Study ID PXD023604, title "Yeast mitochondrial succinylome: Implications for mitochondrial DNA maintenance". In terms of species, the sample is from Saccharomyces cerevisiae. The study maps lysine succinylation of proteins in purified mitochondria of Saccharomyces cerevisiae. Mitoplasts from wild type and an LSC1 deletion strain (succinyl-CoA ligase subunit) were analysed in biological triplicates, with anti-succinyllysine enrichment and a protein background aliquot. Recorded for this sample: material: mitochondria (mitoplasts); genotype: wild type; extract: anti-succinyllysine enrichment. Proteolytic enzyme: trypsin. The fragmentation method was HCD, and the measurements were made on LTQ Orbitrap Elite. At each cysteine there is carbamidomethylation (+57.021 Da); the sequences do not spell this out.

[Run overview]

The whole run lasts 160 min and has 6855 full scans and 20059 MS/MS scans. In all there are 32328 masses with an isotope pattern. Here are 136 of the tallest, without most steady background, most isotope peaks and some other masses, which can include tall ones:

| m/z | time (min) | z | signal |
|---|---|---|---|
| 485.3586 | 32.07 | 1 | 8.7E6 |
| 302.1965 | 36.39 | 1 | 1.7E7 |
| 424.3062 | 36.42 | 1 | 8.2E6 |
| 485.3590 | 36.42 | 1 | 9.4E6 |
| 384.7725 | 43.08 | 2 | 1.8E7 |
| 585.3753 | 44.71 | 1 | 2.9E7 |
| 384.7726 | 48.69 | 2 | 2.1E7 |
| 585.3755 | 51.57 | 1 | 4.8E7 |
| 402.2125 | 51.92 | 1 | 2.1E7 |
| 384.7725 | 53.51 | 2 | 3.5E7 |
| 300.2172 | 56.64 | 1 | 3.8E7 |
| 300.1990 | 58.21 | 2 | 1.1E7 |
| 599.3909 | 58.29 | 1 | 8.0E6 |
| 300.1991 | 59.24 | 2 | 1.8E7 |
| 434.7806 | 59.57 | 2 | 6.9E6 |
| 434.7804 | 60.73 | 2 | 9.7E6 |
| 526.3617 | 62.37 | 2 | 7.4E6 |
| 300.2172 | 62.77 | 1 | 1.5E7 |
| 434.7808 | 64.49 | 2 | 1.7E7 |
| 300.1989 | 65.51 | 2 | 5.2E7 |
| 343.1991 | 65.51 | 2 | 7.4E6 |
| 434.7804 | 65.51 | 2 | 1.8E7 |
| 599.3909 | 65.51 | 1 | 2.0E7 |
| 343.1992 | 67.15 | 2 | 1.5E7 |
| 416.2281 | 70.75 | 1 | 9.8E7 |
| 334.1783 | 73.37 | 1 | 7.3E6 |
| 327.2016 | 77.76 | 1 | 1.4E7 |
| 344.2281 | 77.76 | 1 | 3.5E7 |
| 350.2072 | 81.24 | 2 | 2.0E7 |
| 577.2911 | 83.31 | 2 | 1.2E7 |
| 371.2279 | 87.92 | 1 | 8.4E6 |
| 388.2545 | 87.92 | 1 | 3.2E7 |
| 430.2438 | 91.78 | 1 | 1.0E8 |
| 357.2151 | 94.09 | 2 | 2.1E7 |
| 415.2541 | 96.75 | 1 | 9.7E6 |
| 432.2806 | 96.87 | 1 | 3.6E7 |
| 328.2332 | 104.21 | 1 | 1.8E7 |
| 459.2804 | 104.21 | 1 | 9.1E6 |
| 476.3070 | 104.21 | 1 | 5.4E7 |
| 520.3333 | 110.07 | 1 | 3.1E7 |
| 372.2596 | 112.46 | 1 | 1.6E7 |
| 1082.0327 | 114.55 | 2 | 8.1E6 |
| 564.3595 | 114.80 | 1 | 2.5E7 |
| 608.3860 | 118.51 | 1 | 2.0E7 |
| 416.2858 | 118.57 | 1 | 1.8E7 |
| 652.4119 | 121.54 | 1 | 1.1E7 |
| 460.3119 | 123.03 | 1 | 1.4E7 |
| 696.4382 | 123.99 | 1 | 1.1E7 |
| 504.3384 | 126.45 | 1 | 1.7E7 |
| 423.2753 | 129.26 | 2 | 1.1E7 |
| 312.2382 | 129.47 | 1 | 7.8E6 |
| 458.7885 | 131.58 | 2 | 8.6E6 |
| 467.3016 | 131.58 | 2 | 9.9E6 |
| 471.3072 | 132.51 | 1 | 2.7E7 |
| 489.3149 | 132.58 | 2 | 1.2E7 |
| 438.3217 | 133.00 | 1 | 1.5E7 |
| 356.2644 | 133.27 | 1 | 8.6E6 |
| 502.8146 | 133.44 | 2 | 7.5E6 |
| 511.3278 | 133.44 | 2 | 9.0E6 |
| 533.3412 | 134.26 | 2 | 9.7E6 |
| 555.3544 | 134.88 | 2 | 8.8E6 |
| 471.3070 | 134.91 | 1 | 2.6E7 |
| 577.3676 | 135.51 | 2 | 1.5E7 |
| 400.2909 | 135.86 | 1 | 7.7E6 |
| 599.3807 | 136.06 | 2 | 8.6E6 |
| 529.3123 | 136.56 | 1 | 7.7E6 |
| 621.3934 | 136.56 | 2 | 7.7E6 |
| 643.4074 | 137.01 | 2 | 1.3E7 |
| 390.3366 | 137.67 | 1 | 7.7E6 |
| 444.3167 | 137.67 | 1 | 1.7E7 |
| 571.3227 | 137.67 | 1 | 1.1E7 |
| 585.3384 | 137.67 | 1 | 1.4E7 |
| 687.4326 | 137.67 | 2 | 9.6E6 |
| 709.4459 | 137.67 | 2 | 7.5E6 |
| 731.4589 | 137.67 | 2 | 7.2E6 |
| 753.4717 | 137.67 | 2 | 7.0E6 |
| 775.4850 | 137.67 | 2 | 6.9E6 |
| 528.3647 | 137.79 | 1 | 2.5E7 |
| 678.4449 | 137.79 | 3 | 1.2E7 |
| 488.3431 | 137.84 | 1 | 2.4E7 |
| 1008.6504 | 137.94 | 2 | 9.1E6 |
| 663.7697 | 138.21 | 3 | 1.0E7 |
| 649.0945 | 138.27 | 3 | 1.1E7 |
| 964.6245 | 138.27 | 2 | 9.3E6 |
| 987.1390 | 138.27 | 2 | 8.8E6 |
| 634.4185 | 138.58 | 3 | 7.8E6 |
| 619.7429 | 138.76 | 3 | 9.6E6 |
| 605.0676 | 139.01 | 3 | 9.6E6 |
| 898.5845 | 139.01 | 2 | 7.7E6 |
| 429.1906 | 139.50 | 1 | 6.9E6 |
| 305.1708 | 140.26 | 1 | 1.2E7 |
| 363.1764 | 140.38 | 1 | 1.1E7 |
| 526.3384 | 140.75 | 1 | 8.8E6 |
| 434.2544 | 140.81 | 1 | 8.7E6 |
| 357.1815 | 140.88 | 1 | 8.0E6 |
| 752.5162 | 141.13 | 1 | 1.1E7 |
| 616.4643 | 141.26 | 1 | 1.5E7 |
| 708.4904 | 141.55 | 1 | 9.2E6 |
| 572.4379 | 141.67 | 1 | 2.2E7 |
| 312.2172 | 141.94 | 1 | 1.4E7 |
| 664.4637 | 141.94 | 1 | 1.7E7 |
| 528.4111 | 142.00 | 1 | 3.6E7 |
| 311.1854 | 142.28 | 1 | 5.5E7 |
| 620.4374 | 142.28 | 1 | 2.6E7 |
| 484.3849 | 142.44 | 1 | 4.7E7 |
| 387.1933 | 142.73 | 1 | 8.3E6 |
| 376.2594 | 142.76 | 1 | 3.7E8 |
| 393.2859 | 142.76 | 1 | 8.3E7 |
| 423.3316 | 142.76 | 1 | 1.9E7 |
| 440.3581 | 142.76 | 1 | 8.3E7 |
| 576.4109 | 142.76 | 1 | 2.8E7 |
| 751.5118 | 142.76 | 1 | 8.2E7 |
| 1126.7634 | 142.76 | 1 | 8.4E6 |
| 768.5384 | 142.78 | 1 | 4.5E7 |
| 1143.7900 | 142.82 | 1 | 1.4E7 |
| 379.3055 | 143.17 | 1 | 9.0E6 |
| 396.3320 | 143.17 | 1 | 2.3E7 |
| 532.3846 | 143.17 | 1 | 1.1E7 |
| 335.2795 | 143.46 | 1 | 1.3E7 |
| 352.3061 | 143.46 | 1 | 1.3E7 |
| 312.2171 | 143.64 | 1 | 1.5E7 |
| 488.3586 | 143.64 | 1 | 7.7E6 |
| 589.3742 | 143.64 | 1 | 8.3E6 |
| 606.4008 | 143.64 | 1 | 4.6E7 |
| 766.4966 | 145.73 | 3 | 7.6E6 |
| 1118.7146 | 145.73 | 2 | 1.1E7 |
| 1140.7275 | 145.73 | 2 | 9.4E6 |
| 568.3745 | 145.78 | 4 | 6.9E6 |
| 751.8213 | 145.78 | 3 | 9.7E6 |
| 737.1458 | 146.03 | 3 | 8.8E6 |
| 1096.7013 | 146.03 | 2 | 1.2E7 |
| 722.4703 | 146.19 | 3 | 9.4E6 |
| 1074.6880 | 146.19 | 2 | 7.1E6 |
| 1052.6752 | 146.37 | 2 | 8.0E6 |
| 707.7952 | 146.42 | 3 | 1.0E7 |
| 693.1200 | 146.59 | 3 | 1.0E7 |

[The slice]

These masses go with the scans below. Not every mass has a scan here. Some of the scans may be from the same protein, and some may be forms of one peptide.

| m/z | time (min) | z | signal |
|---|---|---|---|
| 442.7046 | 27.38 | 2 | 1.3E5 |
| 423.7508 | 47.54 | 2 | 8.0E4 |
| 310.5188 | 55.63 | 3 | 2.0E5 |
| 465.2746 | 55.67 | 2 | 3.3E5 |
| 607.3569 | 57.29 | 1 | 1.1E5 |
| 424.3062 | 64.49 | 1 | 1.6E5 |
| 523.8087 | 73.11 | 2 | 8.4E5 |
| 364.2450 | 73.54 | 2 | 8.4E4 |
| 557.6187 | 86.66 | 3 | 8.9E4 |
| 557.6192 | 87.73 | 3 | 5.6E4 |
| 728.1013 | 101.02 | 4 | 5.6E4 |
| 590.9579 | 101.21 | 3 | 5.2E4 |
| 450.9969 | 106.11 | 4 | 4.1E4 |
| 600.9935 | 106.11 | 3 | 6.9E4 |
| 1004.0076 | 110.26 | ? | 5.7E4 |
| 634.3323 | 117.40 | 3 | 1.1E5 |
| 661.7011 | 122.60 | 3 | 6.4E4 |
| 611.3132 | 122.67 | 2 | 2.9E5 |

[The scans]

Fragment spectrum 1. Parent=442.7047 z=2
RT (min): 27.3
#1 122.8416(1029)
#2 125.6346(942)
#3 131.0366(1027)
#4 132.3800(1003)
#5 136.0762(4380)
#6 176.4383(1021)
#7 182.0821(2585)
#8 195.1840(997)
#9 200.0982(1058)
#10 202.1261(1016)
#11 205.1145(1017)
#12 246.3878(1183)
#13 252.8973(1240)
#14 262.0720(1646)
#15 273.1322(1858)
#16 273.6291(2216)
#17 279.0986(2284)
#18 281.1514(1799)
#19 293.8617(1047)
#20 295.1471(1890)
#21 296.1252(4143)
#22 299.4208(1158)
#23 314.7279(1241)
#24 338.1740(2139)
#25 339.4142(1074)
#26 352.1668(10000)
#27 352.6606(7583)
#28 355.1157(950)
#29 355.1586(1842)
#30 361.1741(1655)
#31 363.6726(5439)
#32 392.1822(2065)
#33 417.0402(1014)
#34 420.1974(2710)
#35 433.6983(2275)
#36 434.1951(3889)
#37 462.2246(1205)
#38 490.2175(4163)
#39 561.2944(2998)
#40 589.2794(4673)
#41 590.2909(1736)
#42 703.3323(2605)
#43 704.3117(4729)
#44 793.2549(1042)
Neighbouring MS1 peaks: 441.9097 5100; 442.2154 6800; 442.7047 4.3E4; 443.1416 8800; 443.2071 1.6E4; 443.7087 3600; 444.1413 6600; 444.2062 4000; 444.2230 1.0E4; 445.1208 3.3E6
Ranking: {"TGHGHVNY": "95%"}
Source protein: Dihydrolipoyl dehydrogenase, mitochondrial (LPD1, P09624)
What each peak is: imm(Y) = 136.0762, y1+ = 182.0821, y2-NH3+ = 279.0986, b6++ = 295.1471, y2+ = 296.1252, b7++ = 352.1668, y6-NH3++ = 355.1586, y6++ = 363.6726, y7++ = 392.1822, parent-H2O++ = 433.6983, parent-NH3++ = 434.1951, a5+ = 462.2246, b5+ = 490.2175, b7+ = 703.3323

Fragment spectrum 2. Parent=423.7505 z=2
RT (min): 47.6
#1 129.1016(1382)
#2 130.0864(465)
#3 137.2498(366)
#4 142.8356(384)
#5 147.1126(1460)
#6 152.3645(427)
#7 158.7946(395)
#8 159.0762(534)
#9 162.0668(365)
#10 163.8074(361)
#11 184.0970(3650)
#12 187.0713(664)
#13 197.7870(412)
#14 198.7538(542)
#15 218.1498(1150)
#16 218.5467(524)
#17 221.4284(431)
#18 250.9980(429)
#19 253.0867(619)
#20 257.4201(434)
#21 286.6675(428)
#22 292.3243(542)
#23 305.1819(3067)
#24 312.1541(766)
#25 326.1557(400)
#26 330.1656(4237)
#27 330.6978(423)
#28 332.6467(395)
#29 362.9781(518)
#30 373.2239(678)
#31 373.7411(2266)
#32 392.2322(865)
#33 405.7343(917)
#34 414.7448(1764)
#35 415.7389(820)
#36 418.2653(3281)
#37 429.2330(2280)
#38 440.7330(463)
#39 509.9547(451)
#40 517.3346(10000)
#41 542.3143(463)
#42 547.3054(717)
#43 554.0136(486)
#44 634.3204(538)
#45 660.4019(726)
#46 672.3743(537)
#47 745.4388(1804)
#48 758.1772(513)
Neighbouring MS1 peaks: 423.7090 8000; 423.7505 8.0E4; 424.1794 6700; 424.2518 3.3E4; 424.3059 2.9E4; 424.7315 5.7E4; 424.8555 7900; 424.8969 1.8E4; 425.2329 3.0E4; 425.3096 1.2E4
Ranking: {"TK[Succinyl]VISAK": "90%"}
Source protein: Dihydrolipoyl dehydrogenase, mitochondrial (LPD1, P09624)
What each peak is: y1-H2O+ = 129.1016, y1-NH3+ = 130.0864, y1+ = 147.1126, int. SA = 159.0762, y2+ = 218.1498, y3+ = 305.1819, b2-H2O+ = 312.1541, b2+ = 330.1656, y6++ = 373.2239, parent-H2O++ = 414.7448, y4+ = 418.2653, b3+ = 429.2330, y5+ = 517.3346, b4+ = 542.3143, y6+ = 745.4388

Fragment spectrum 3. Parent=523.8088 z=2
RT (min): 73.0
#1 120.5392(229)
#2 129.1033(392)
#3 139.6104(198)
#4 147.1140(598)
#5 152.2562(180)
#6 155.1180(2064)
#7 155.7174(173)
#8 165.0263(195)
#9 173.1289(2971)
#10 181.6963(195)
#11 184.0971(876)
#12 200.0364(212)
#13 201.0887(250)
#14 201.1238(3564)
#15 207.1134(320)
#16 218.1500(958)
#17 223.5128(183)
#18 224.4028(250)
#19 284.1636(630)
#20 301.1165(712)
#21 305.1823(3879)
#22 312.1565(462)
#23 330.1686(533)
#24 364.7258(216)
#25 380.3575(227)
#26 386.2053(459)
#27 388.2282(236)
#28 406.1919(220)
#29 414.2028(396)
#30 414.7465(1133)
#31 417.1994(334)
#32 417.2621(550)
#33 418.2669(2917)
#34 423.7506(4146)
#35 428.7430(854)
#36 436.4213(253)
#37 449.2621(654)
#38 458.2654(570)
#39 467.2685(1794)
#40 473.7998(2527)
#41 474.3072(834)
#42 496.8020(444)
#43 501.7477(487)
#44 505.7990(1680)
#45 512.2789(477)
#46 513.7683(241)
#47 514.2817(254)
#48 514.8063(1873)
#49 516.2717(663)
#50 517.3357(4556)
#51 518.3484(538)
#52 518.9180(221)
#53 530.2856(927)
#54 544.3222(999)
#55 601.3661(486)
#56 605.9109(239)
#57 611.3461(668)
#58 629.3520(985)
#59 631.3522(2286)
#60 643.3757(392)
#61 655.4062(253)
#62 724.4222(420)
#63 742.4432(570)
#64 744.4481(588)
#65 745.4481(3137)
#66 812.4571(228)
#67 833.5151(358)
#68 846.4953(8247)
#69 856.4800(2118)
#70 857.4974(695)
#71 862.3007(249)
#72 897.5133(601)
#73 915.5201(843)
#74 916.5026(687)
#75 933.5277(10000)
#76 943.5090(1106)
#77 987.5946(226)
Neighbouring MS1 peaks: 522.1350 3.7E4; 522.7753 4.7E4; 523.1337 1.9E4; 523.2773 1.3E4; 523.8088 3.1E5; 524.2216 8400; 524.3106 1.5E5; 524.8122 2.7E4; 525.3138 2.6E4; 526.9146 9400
Compared with scan 2, this peptide measures about 200.12 Da heavier. Recurring here: scan 2's y1+, y2+, y3+, y4+, y5+ and y6+. Shifted by that mass: scan 2's b2+ to 530.2856 (b4+ here), b3+ to 629.3520 (b5+ here), b4+ to 742.4432 (b6+ here).
Ranking: {"LSTK[Succinyl]VISAK": "99%"}
Source protein: Dihydrolipoyl dehydrogenase, mitochondrial (LPD1, P09624)
What each peak is: y1-H2O+ = 129.1033, y1+ = 147.1140, a2+ = 173.1289, b2+ = 201.1238, y2+ = 218.1500, b3-H2O+ = 284.1636, y3+ = 305.1823, int. TK[Succinyl]-H2O = 312.1565, int. TK[Succinyl] = 330.1686, y7-H2O++ = 414.7465, int. STK[Succinyl] = 417.1994, y4+ = 418.2669, y7++ = 423.7506, y8-H2O++ = 458.2654, y8++ = 467.2685, parent-H2O++ = 514.8063, int. STK[Succinyl]V = 516.2717, y5+ = 517.3357, b4+ = 530.2856, b5-H2O+ = 611.3461, b5+ = 629.3520, b6-H2O+ = 724.4222, b6+ = 742.4432, y6+ = 745.4481, y7+ = 846.4953, y8-H2O+ = 915.5201, y8-NH3+ = 916.5026, y8+ = 933.5277
Further peaks fit a co-eluting peptide: GAGDLSGVVNR/2 at m/z 522.78, with b4+ = 301.1165, y3+ = 388.2282, b5+ = 414.2028, y5+ = 544.3222, y6+ = 631.3522

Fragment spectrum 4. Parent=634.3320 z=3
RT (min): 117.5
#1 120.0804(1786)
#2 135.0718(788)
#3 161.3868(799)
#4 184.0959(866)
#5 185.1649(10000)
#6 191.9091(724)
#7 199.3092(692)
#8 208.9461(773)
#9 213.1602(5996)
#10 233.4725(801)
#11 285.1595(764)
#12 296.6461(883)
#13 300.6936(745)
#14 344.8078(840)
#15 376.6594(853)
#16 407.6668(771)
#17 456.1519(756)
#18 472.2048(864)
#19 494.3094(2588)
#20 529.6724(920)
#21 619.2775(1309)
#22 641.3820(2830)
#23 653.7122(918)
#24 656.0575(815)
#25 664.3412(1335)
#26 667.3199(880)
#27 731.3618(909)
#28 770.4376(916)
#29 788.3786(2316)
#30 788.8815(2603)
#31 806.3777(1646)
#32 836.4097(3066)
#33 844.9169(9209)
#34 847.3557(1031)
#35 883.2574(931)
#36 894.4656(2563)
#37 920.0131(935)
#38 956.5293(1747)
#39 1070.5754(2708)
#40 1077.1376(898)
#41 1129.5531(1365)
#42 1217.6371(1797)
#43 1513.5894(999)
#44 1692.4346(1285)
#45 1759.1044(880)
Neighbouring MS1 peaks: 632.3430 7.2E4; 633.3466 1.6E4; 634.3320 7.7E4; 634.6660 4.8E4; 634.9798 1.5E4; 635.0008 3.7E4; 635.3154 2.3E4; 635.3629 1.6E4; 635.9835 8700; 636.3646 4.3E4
Ranking: {"LVIDDQFNSK[Succinyl]FPHIK": "99%"}
Source protein: Dihydrolipoyl dehydrogenase, mitochondrial (LPD1, P09624)
What each peak is: imm(F) = 120.0804, a2+ = 185.1649, b2+ = 213.1602, int. IDDQ = 472.2048, y4+ = 494.3094, y5+ = 641.3820, y10-H2O++ = 664.3412, b6-NH3+ = 667.3199, y12++ = 788.3786, y12++ 13C = 788.8815, y13-NH3++ = 836.4097, y13++ = 844.9169, y14++ = 894.4656, y7+ = 956.5293, y8+ = 1070.5754, y9+ = 1217.6371

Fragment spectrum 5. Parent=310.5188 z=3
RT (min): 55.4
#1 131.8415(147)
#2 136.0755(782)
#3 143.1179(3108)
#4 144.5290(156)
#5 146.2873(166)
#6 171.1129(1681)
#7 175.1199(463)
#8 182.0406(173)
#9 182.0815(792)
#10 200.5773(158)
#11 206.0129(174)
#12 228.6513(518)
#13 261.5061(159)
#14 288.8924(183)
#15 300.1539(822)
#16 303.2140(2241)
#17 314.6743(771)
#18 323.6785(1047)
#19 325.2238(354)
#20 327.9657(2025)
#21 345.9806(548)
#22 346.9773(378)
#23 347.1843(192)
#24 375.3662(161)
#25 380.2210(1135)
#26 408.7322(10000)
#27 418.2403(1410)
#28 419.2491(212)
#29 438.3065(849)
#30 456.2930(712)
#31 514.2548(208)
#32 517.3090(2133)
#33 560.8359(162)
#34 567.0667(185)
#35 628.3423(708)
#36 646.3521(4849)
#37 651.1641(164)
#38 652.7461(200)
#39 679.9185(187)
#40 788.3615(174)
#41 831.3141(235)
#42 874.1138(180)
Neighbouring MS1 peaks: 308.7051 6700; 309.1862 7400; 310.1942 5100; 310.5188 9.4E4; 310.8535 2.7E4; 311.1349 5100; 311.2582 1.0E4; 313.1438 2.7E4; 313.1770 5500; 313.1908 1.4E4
Ranking: {"IGLEVDKR": "99%"}
Source protein: Dihydrolipoyl dehydrogenase, mitochondrial (LPD1, P09624)
What each peak is: a2+ = 143.1179, b2+ = 171.1129, y1+ = 175.1199, int. GLE = 300.1539, y2+ = 303.2140, y5-H2O++ = 314.6743, y5++ = 323.6785, y6++ = 380.2210, y7++ = 408.7322, y3+ = 418.2403, y4+ = 517.3090, y5-H2O+ = 628.3423, y5+ = 646.3521

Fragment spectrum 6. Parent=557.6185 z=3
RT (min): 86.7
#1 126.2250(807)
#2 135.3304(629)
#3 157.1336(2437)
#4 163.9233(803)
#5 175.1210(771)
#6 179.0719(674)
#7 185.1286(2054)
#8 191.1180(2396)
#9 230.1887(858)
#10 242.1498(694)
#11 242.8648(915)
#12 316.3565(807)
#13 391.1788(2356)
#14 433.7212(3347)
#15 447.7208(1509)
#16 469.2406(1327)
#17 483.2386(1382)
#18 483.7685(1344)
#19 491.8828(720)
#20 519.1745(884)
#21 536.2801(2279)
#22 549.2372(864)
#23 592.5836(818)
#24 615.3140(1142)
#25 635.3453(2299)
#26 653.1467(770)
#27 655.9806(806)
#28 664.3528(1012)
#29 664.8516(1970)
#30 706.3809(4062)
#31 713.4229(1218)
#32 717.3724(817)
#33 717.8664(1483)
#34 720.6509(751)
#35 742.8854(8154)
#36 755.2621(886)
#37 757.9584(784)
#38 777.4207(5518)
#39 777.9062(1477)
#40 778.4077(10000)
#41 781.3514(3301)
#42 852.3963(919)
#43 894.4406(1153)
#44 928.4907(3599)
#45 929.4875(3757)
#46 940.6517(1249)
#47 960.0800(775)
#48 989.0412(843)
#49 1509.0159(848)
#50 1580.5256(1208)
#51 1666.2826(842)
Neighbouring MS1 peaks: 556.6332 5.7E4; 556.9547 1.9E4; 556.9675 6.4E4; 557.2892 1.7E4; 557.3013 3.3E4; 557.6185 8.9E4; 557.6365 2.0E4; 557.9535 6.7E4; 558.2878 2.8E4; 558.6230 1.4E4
Ranking: {"HKAEEEGIAAVEM[Oxidation]LK": "85%"}
Source protein: Dihydrolipoyl dehydrogenase, mitochondrial (LPD1, P09624)
What each peak is: int. GIA = 242.1498, b7++ = 391.1788, b8++ = 447.7208, b9++ = 483.2386, y4+ = 536.2801, y5+ = 635.3453, y6+ = 706.3809, y7-CH4SO+ = 713.4229, y7+ = 777.4207, b7+ = 781.3514, b8+ = 894.4406

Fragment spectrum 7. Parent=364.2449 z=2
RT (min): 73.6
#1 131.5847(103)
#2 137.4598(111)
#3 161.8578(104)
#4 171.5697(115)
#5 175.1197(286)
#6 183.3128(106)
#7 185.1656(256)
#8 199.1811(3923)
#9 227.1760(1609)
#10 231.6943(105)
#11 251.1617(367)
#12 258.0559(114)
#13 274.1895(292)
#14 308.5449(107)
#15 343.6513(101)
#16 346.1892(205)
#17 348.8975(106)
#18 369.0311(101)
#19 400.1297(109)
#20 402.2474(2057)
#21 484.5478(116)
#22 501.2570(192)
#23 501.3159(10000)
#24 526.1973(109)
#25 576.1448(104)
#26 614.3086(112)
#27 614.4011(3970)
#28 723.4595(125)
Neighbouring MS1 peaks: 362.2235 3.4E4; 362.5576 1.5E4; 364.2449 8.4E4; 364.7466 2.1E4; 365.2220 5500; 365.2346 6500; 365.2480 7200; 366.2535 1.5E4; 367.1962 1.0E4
Ranking: {"LLVAVGR": "95%"}
Source protein: Dihydrolipoyl dehydrogenase, mitochondrial (LPD1, P09624)
What each peak is: y1+ = 175.1197, a2+ = 199.1811, b2+ = 227.1760, y5++ = 251.1617, y4+ = 402.2474, y5+ = 501.3159, y6+ = 614.4011

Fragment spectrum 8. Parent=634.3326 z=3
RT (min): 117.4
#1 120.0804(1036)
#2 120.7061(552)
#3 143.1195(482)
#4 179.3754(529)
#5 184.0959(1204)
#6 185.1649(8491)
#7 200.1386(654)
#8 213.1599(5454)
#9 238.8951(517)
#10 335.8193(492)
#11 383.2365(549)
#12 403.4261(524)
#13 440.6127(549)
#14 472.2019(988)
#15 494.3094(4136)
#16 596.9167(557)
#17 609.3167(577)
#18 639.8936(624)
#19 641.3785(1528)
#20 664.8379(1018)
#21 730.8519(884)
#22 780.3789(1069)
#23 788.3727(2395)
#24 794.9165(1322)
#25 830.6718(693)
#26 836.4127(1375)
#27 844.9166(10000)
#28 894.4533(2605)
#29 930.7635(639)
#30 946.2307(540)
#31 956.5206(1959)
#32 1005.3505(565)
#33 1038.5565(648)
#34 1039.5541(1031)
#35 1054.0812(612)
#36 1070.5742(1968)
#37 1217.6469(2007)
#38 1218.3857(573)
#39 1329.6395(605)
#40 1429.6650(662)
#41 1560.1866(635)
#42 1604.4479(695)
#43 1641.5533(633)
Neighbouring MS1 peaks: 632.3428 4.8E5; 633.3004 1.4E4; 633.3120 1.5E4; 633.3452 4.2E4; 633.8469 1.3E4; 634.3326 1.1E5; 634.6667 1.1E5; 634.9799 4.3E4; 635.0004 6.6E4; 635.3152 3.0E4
The same precursor as scan 4 and at about the same time. Shared peaks include that scan's y4+, y5+, y7+, y8+, y9+, y12++, y13++ and y14++.
Ranking: {"LVIDDQFNSK[Succinyl]FPHIK": "99%"}
Source protein: Dihydrolipoyl dehydrogenase, mitochondrial (LPD1, P09624)
What each peak is: imm(F) = 120.0804, a2+ = 185.1649, b2+ = 213.1599, int. IDDQ = 472.2019, y4+ = 494.3094, y9++ = 609.3167, y5+ = 641.3785, y10-NH3++ = 664.8379, y12++ = 788.3727, y13-NH3++ = 836.4127, y13++ = 844.9166, y14++ = 894.4533, y7+ = 956.5206, y8+ = 1070.5742, y9+ = 1217.6469

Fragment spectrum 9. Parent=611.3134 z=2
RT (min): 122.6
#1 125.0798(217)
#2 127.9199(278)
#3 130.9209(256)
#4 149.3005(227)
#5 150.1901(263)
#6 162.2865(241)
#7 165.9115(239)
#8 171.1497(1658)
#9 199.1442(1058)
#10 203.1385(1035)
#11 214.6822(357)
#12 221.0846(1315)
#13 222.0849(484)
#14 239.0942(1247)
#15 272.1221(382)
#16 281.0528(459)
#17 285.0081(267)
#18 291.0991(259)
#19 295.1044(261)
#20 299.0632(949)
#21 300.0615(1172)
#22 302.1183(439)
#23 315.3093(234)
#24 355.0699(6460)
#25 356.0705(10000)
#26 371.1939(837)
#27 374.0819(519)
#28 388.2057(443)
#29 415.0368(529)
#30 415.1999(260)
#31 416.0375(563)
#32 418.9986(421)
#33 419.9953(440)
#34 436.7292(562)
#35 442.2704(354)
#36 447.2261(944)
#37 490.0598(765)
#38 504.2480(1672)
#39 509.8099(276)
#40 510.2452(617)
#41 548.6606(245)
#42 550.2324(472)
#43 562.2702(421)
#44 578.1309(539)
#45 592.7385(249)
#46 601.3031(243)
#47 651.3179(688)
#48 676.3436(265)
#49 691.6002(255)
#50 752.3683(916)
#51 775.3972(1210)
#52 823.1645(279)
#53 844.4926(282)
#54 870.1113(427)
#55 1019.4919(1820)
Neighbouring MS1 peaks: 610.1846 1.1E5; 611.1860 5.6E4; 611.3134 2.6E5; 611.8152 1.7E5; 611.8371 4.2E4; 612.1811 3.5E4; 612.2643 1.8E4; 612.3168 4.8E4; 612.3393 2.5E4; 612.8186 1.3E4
Ranking: {"VVGDVTFGPM[Oxidation]LA": "99%"}
Source protein: Dihydrolipoyl dehydrogenase, mitochondrial (LPD1, P09624)
What each peak is: a2+ = 171.1497, b2+ = 199.1442, y2+ = 203.1385, int. VGD = 272.1221, int. GPM[Oxidation] = 302.1183, b4+ = 371.1939, int. GPM[Oxidation]L = 415.1999, y4+ = 447.2261, y5+ = 504.2480, y6+ = 651.3179, y7+ = 752.3683, b8+ = 775.3972, b10+ = 1019.4919

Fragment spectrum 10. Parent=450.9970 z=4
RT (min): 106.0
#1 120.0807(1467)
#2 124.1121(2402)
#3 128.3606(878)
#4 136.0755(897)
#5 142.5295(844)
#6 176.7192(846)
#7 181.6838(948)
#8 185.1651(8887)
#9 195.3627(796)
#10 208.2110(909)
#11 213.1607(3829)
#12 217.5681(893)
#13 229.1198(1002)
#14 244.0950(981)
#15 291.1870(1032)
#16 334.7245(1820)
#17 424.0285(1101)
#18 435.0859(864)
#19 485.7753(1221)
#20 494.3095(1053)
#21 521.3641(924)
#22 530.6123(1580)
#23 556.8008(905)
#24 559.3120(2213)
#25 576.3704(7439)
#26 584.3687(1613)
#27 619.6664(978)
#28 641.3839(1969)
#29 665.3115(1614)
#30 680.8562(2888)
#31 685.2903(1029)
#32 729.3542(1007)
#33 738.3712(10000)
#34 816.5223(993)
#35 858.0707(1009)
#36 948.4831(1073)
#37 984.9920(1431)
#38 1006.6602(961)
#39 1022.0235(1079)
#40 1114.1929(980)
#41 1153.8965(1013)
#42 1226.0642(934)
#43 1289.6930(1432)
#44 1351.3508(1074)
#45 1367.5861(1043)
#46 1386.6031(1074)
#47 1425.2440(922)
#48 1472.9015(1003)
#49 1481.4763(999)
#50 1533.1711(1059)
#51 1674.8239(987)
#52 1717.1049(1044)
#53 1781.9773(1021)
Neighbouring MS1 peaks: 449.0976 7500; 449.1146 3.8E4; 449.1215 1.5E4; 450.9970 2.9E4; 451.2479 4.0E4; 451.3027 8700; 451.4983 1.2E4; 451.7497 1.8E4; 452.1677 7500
Relative to scan 4, the neutral mass is about 100.02 Da lighter. The peaks in common include scan 4's b2+, y4+ and y5+. Shifted by that mass, divided by the ion's charge: that scan's y12++ to 738.3712.
Ranking: {"LVIDDQFNSKFPHIK": "99%"}
Source protein: Dihydrolipoyl dehydrogenase, mitochondrial (LPD1, P09624)
What each peak is: imm(F) = 120.0807, a2+ = 185.1651, b2+ = 213.1607, y8++ = 485.7753, y4+ = 494.3095, y9++ = 559.3120, y5+ = 641.3839, y11++ = 680.8562, y12++ = 738.3712

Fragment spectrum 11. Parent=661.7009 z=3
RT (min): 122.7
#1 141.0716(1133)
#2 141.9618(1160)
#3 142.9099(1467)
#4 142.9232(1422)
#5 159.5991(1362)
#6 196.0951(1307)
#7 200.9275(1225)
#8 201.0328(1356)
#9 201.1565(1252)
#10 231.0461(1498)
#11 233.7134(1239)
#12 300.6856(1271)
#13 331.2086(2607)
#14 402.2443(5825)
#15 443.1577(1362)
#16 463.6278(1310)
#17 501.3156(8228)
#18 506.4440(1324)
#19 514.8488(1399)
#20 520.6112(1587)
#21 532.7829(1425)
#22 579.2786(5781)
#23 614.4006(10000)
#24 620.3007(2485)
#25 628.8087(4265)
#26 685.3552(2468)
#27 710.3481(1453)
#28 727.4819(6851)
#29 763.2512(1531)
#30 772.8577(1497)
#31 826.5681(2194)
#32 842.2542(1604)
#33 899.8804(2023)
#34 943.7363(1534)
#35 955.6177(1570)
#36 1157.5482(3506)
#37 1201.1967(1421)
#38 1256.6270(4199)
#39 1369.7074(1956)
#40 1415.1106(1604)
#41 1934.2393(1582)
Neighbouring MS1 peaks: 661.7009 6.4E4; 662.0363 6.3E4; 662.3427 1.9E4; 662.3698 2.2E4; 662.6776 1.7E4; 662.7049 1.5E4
Compared with scan 7, this peptide measures about 1255.61 Da heavier. Recurring here: that scan's y4+, y5+ and y6+.
Ranking: {"TNKQENLEAEVLLVAVGR": "90%"}
Source protein: Dihydrolipoyl dehydrogenase, mitochondrial (LPD1, P09624)
What each peak is: y3+ = 331.2086, y4+ = 402.2443, y5+ = 501.3156, b10++ = 579.2786, y6+ = 614.4006, b11-NH3++ = 620.3007, b11++ = 628.8087, b12++ = 685.3552, y7+ = 727.4819, b10+ = 1157.5482, b11+ = 1256.6270, b12+ = 1369.7074

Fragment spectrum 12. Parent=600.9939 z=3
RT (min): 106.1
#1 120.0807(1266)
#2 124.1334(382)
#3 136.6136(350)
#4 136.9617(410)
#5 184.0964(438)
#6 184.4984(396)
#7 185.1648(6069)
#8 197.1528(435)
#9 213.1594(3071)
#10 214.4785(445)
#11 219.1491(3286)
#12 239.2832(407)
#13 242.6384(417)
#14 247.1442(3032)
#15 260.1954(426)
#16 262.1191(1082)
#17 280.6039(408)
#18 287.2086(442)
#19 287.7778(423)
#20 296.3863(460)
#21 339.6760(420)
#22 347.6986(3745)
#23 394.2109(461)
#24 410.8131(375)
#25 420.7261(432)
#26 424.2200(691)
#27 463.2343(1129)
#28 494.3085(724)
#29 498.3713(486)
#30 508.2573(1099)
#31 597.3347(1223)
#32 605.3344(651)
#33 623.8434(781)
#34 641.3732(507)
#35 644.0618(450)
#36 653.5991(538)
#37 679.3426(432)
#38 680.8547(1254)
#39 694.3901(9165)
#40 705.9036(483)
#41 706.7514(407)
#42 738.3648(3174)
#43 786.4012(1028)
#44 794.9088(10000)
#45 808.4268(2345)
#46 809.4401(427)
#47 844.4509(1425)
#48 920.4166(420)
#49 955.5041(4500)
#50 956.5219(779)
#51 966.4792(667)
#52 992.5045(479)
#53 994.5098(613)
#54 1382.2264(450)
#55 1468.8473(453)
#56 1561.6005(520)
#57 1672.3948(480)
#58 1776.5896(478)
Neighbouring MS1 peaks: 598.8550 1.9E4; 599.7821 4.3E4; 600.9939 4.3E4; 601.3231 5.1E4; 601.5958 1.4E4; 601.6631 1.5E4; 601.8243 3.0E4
The same neutral mass as scan 10, at another charge and at about the same time. The peaks in common include that scan's b2+, y4+, y5+, y11++ and y12++.
Ranking: {"LVIDDQFNSKFPHIK": "99%"}
Source protein: Dihydrolipoyl dehydrogenase, mitochondrial (LPD1, P09624)
What each peak is: imm(F) = 120.0807, a2+ = 185.1648, b2+ = 213.1594, y2+ = 260.1954, y4+ = 494.3085, y5+ = 641.3732, y11++ = 680.8547, y12++ = 738.3648, y13-NH3++ = 786.4012, y13++ = 794.9088, y14++ = 844.4509

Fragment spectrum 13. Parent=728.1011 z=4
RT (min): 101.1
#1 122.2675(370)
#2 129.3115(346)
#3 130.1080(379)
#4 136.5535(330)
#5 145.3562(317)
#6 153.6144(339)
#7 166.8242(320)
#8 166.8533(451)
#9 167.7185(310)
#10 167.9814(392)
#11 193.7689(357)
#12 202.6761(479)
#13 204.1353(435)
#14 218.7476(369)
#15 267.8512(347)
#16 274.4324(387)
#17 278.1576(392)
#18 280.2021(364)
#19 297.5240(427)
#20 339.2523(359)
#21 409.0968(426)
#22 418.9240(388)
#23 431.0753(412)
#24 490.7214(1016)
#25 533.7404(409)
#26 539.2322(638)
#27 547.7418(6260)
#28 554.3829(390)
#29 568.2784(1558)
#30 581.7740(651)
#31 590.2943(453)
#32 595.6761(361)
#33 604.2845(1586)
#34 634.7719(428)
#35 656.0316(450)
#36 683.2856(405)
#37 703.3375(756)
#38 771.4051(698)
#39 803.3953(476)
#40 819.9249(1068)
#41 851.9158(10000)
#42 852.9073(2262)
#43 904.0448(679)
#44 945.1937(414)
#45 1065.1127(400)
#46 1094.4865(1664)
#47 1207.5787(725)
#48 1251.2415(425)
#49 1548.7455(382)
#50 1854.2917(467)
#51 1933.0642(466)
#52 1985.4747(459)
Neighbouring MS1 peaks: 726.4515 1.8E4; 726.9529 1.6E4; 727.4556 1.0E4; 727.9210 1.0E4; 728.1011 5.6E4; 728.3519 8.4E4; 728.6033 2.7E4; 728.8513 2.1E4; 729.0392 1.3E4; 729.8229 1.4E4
Ranking: {"TGHGHVNYNNIPSVM[Oxidation]YSHPEVAWVGK": "60%"}
Source protein: Dihydrolipoyl dehydrogenase, mitochondrial (LPD1, P09624), if the peptide is right
What each peak is: y2+ = 204.1353, b9++ = 490.7214, b10-NH3++ = 539.2322, b10++ = 547.7418, y15+++ = 568.2784, b11++ = 604.2845, b7+ = 703.3375, y7-NH3+ = 771.4051, y14++ = 803.3953, y15-CH4SO++ = 819.9249, y15++ = 851.9158, b10+ = 1094.4865, b11+ = 1207.5787

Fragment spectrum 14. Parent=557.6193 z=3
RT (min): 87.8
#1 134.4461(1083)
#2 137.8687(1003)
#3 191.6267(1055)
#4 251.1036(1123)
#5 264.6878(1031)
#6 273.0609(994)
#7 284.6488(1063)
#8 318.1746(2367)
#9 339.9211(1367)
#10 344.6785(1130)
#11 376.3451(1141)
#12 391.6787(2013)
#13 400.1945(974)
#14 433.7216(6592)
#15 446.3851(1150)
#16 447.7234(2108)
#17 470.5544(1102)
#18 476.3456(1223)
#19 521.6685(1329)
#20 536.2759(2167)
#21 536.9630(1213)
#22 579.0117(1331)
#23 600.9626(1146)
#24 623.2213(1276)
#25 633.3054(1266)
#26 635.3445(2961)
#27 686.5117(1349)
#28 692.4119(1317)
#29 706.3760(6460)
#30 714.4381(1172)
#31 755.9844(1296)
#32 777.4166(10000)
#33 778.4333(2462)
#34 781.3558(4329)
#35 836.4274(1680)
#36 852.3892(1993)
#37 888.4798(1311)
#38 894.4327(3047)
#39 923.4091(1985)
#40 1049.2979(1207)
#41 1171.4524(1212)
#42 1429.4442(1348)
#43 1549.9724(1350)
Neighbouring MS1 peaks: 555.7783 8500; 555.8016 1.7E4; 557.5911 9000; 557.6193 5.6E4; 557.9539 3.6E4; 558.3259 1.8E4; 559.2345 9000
Same precursor as scan 6. The peaks in common include that scan's b7+, b8+, b8++, y4+, y5+, y6+ and y7+.
Ranking: {"HKAEEEGIAAVEM[Oxidation]LK": "80%"}
Source protein: Dihydrolipoyl dehydrogenase, mitochondrial (LPD1, P09624), if the peptide is right
What each peak is: y5++ = 318.1746, b8++ = 447.7234, y4+ = 536.2759, y5+ = 635.3445, y6+ = 706.3760, y7+ = 777.4166, b7+ = 781.3558, b8+ = 894.4327

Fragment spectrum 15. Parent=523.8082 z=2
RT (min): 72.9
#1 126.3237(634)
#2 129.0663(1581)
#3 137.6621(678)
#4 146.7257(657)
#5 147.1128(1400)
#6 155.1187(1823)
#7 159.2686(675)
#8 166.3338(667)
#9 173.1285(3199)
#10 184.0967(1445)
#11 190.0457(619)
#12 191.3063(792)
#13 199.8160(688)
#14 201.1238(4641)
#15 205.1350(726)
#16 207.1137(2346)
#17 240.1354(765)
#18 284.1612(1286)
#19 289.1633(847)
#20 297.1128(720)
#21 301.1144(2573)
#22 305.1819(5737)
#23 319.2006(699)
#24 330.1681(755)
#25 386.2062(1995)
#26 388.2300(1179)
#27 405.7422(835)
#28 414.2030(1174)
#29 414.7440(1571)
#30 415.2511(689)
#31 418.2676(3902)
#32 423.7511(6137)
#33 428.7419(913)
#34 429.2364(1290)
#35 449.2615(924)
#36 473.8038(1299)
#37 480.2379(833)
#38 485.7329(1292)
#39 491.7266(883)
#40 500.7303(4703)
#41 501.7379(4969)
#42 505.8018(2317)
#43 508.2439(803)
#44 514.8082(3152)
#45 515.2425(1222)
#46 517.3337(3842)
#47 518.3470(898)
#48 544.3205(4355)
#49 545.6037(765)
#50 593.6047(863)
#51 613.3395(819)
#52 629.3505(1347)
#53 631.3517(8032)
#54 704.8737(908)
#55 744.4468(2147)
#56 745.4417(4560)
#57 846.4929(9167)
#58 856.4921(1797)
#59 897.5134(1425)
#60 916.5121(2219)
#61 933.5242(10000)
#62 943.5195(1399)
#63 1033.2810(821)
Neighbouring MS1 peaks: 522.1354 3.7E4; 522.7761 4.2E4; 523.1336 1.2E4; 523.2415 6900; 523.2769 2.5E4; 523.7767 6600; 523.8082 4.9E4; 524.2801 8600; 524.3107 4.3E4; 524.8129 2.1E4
The same precursor as scan 3 and at about the same time. Recurring here: that scan's y1+, y3+, y4+, y5+, y6+, y7+, y7++ and y8+.
Ranking: {"LSTK[Succinyl]VISAK": "99%"}
Source protein: Dihydrolipoyl dehydrogenase, mitochondrial (LPD1, P09624)
What each peak is: y1+ = 147.1128, a2+ = 173.1285, b2+ = 201.1238, b3-H2O+ = 284.1612, y3+ = 305.1819, int. TK[Succinyl] = 330.1681, y7-H2O++ = 414.7440, y4+ = 418.2676, y7++ = 423.7511, int. TK[Succinyl]V = 429.2364, parent-H2O++ = 514.8082, y5+ = 517.3337, b5+ = 629.3505, y6+ = 745.4417, y7+ = 846.4929, y8+ = 933.5242
Further peaks fit a co-eluting peptide: GAGDLSGVVNR/2 at m/z 522.78, with b2+ = 129.0663, y2+ = 289.1633, b4+ = 301.1144, y3+ = 388.2300, y5+ = 544.3205, y6+ = 631.3517

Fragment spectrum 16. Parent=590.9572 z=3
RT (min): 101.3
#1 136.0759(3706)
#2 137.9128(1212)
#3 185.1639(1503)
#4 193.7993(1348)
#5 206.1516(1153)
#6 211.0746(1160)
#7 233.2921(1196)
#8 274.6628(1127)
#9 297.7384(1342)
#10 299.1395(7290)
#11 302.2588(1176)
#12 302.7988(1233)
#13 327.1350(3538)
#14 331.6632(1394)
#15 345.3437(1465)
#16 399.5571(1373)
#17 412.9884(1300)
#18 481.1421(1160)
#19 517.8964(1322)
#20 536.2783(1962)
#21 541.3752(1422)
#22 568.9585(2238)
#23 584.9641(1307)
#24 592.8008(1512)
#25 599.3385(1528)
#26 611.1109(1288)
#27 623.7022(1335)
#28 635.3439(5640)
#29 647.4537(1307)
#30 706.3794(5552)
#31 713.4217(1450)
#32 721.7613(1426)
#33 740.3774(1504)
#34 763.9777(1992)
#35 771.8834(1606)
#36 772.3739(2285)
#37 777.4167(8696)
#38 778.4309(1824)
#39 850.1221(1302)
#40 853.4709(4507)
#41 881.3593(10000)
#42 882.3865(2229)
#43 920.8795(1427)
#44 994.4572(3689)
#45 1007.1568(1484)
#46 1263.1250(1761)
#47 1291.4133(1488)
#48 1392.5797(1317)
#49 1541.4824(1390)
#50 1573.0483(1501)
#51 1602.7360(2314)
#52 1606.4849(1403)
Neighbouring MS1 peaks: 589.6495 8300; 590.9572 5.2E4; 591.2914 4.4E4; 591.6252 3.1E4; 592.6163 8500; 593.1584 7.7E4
Ranking: {"HK[Succinyl]AEEEGIAAVEM[Oxidation]LK": "40%"}
Source protein: Dihydrolipoyl dehydrogenase, mitochondrial (LPD1, P09624), if the peptide is right
What each peak is: y4+ = 536.2783, parent-H2O+++ = 584.9641, y5+ = 635.3439, y6+ = 706.3794, y7-CH4SO+ = 713.4217, y7+ = 777.4167, b7+ = 881.3593, b8+ = 994.4572

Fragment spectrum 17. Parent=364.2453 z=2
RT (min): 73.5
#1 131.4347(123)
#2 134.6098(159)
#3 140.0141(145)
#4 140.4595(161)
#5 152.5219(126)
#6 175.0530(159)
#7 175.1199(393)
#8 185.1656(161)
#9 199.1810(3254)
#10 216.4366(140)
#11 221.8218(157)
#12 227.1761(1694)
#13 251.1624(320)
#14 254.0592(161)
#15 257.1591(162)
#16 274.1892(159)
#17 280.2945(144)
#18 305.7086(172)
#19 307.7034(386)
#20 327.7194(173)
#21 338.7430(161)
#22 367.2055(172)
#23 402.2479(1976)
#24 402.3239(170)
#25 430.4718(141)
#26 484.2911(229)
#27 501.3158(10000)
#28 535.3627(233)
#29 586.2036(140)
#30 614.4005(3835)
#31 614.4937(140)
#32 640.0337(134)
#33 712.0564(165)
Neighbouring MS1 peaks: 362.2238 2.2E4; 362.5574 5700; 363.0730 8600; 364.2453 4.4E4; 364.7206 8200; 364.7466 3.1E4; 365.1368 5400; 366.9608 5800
Same precursor as scan 7 and at about the same time. Shared peaks include that scan's b2+, y1+, y4+, y5+, y5++ and y6+.
Ranking: {"LLVAVGR": "95%"}
Source protein: Dihydrolipoyl dehydrogenase, mitochondrial (LPD1, P09624)
What each peak is: y1+ = 175.1199, a2+ = 199.1810, b2+ = 227.1761, y5++ = 251.1624, y6++ = 307.7034, y4+ = 402.2479, y5-NH3+ = 484.2911, y5+ = 501.3158, b6-H2O+ = 535.3627, y6+ = 614.4005

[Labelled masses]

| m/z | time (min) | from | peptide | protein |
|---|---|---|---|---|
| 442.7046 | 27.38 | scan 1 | TGHGHVNY | LPD1 |
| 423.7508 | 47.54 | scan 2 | TK[Succinyl]VISAK | LPD1 |
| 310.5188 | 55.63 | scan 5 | IGLEVDKR | LPD1 |
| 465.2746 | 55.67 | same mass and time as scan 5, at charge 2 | IGLEVDKR | LPD1 |
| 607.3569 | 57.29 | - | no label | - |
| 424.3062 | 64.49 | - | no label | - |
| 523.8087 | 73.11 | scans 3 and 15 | LSTK[Succinyl]VISAK | LPD1 |
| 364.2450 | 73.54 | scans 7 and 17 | LLVAVGR | LPD1 |
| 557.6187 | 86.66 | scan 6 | HKAEEEGIAAVEM[Oxidation]LK | LPD1 |
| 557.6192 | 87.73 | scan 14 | HKAEEEGIAAVEM[Oxidation]LK (uncertain) | LPD1, if the peptide is right |
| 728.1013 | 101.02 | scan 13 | TGHGHVNYNNIPSVM[Oxidation]YSHPEVAWVGK (uncertain) | LPD1, if the peptide is right |
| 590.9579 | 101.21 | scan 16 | HK[Succinyl]AEEEGIAAVEM[Oxidation]LK (only a guess) | LPD1, if the peptide is right |
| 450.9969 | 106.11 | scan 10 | LVIDDQFNSKFPHIK | LPD1 |
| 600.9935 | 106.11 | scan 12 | LVIDDQFNSKFPHIK | LPD1 |
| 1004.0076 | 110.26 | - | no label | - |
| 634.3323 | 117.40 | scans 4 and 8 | LVIDDQFNSK[Succinyl]FPHIK | LPD1 |
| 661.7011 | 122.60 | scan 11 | TNKQENLEAEVLLVAVGR | LPD1 |
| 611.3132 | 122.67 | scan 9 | VVGDVTFGPM[Oxidation]LA | LPD1 |

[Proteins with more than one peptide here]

- Scans 1, 2, 3, 4, 5, 6, 7, 8, 9, 10, 11, 12, 15 and 17: 9 peptides of Dihydrolipoyl dehydrogenase, mitochondrial (LPD1, P09624). These scans cover residues 264-272, 289-306, 318-325 and 328-377 of its 499 residues. Scans 13, 14 and 16 may belong here too.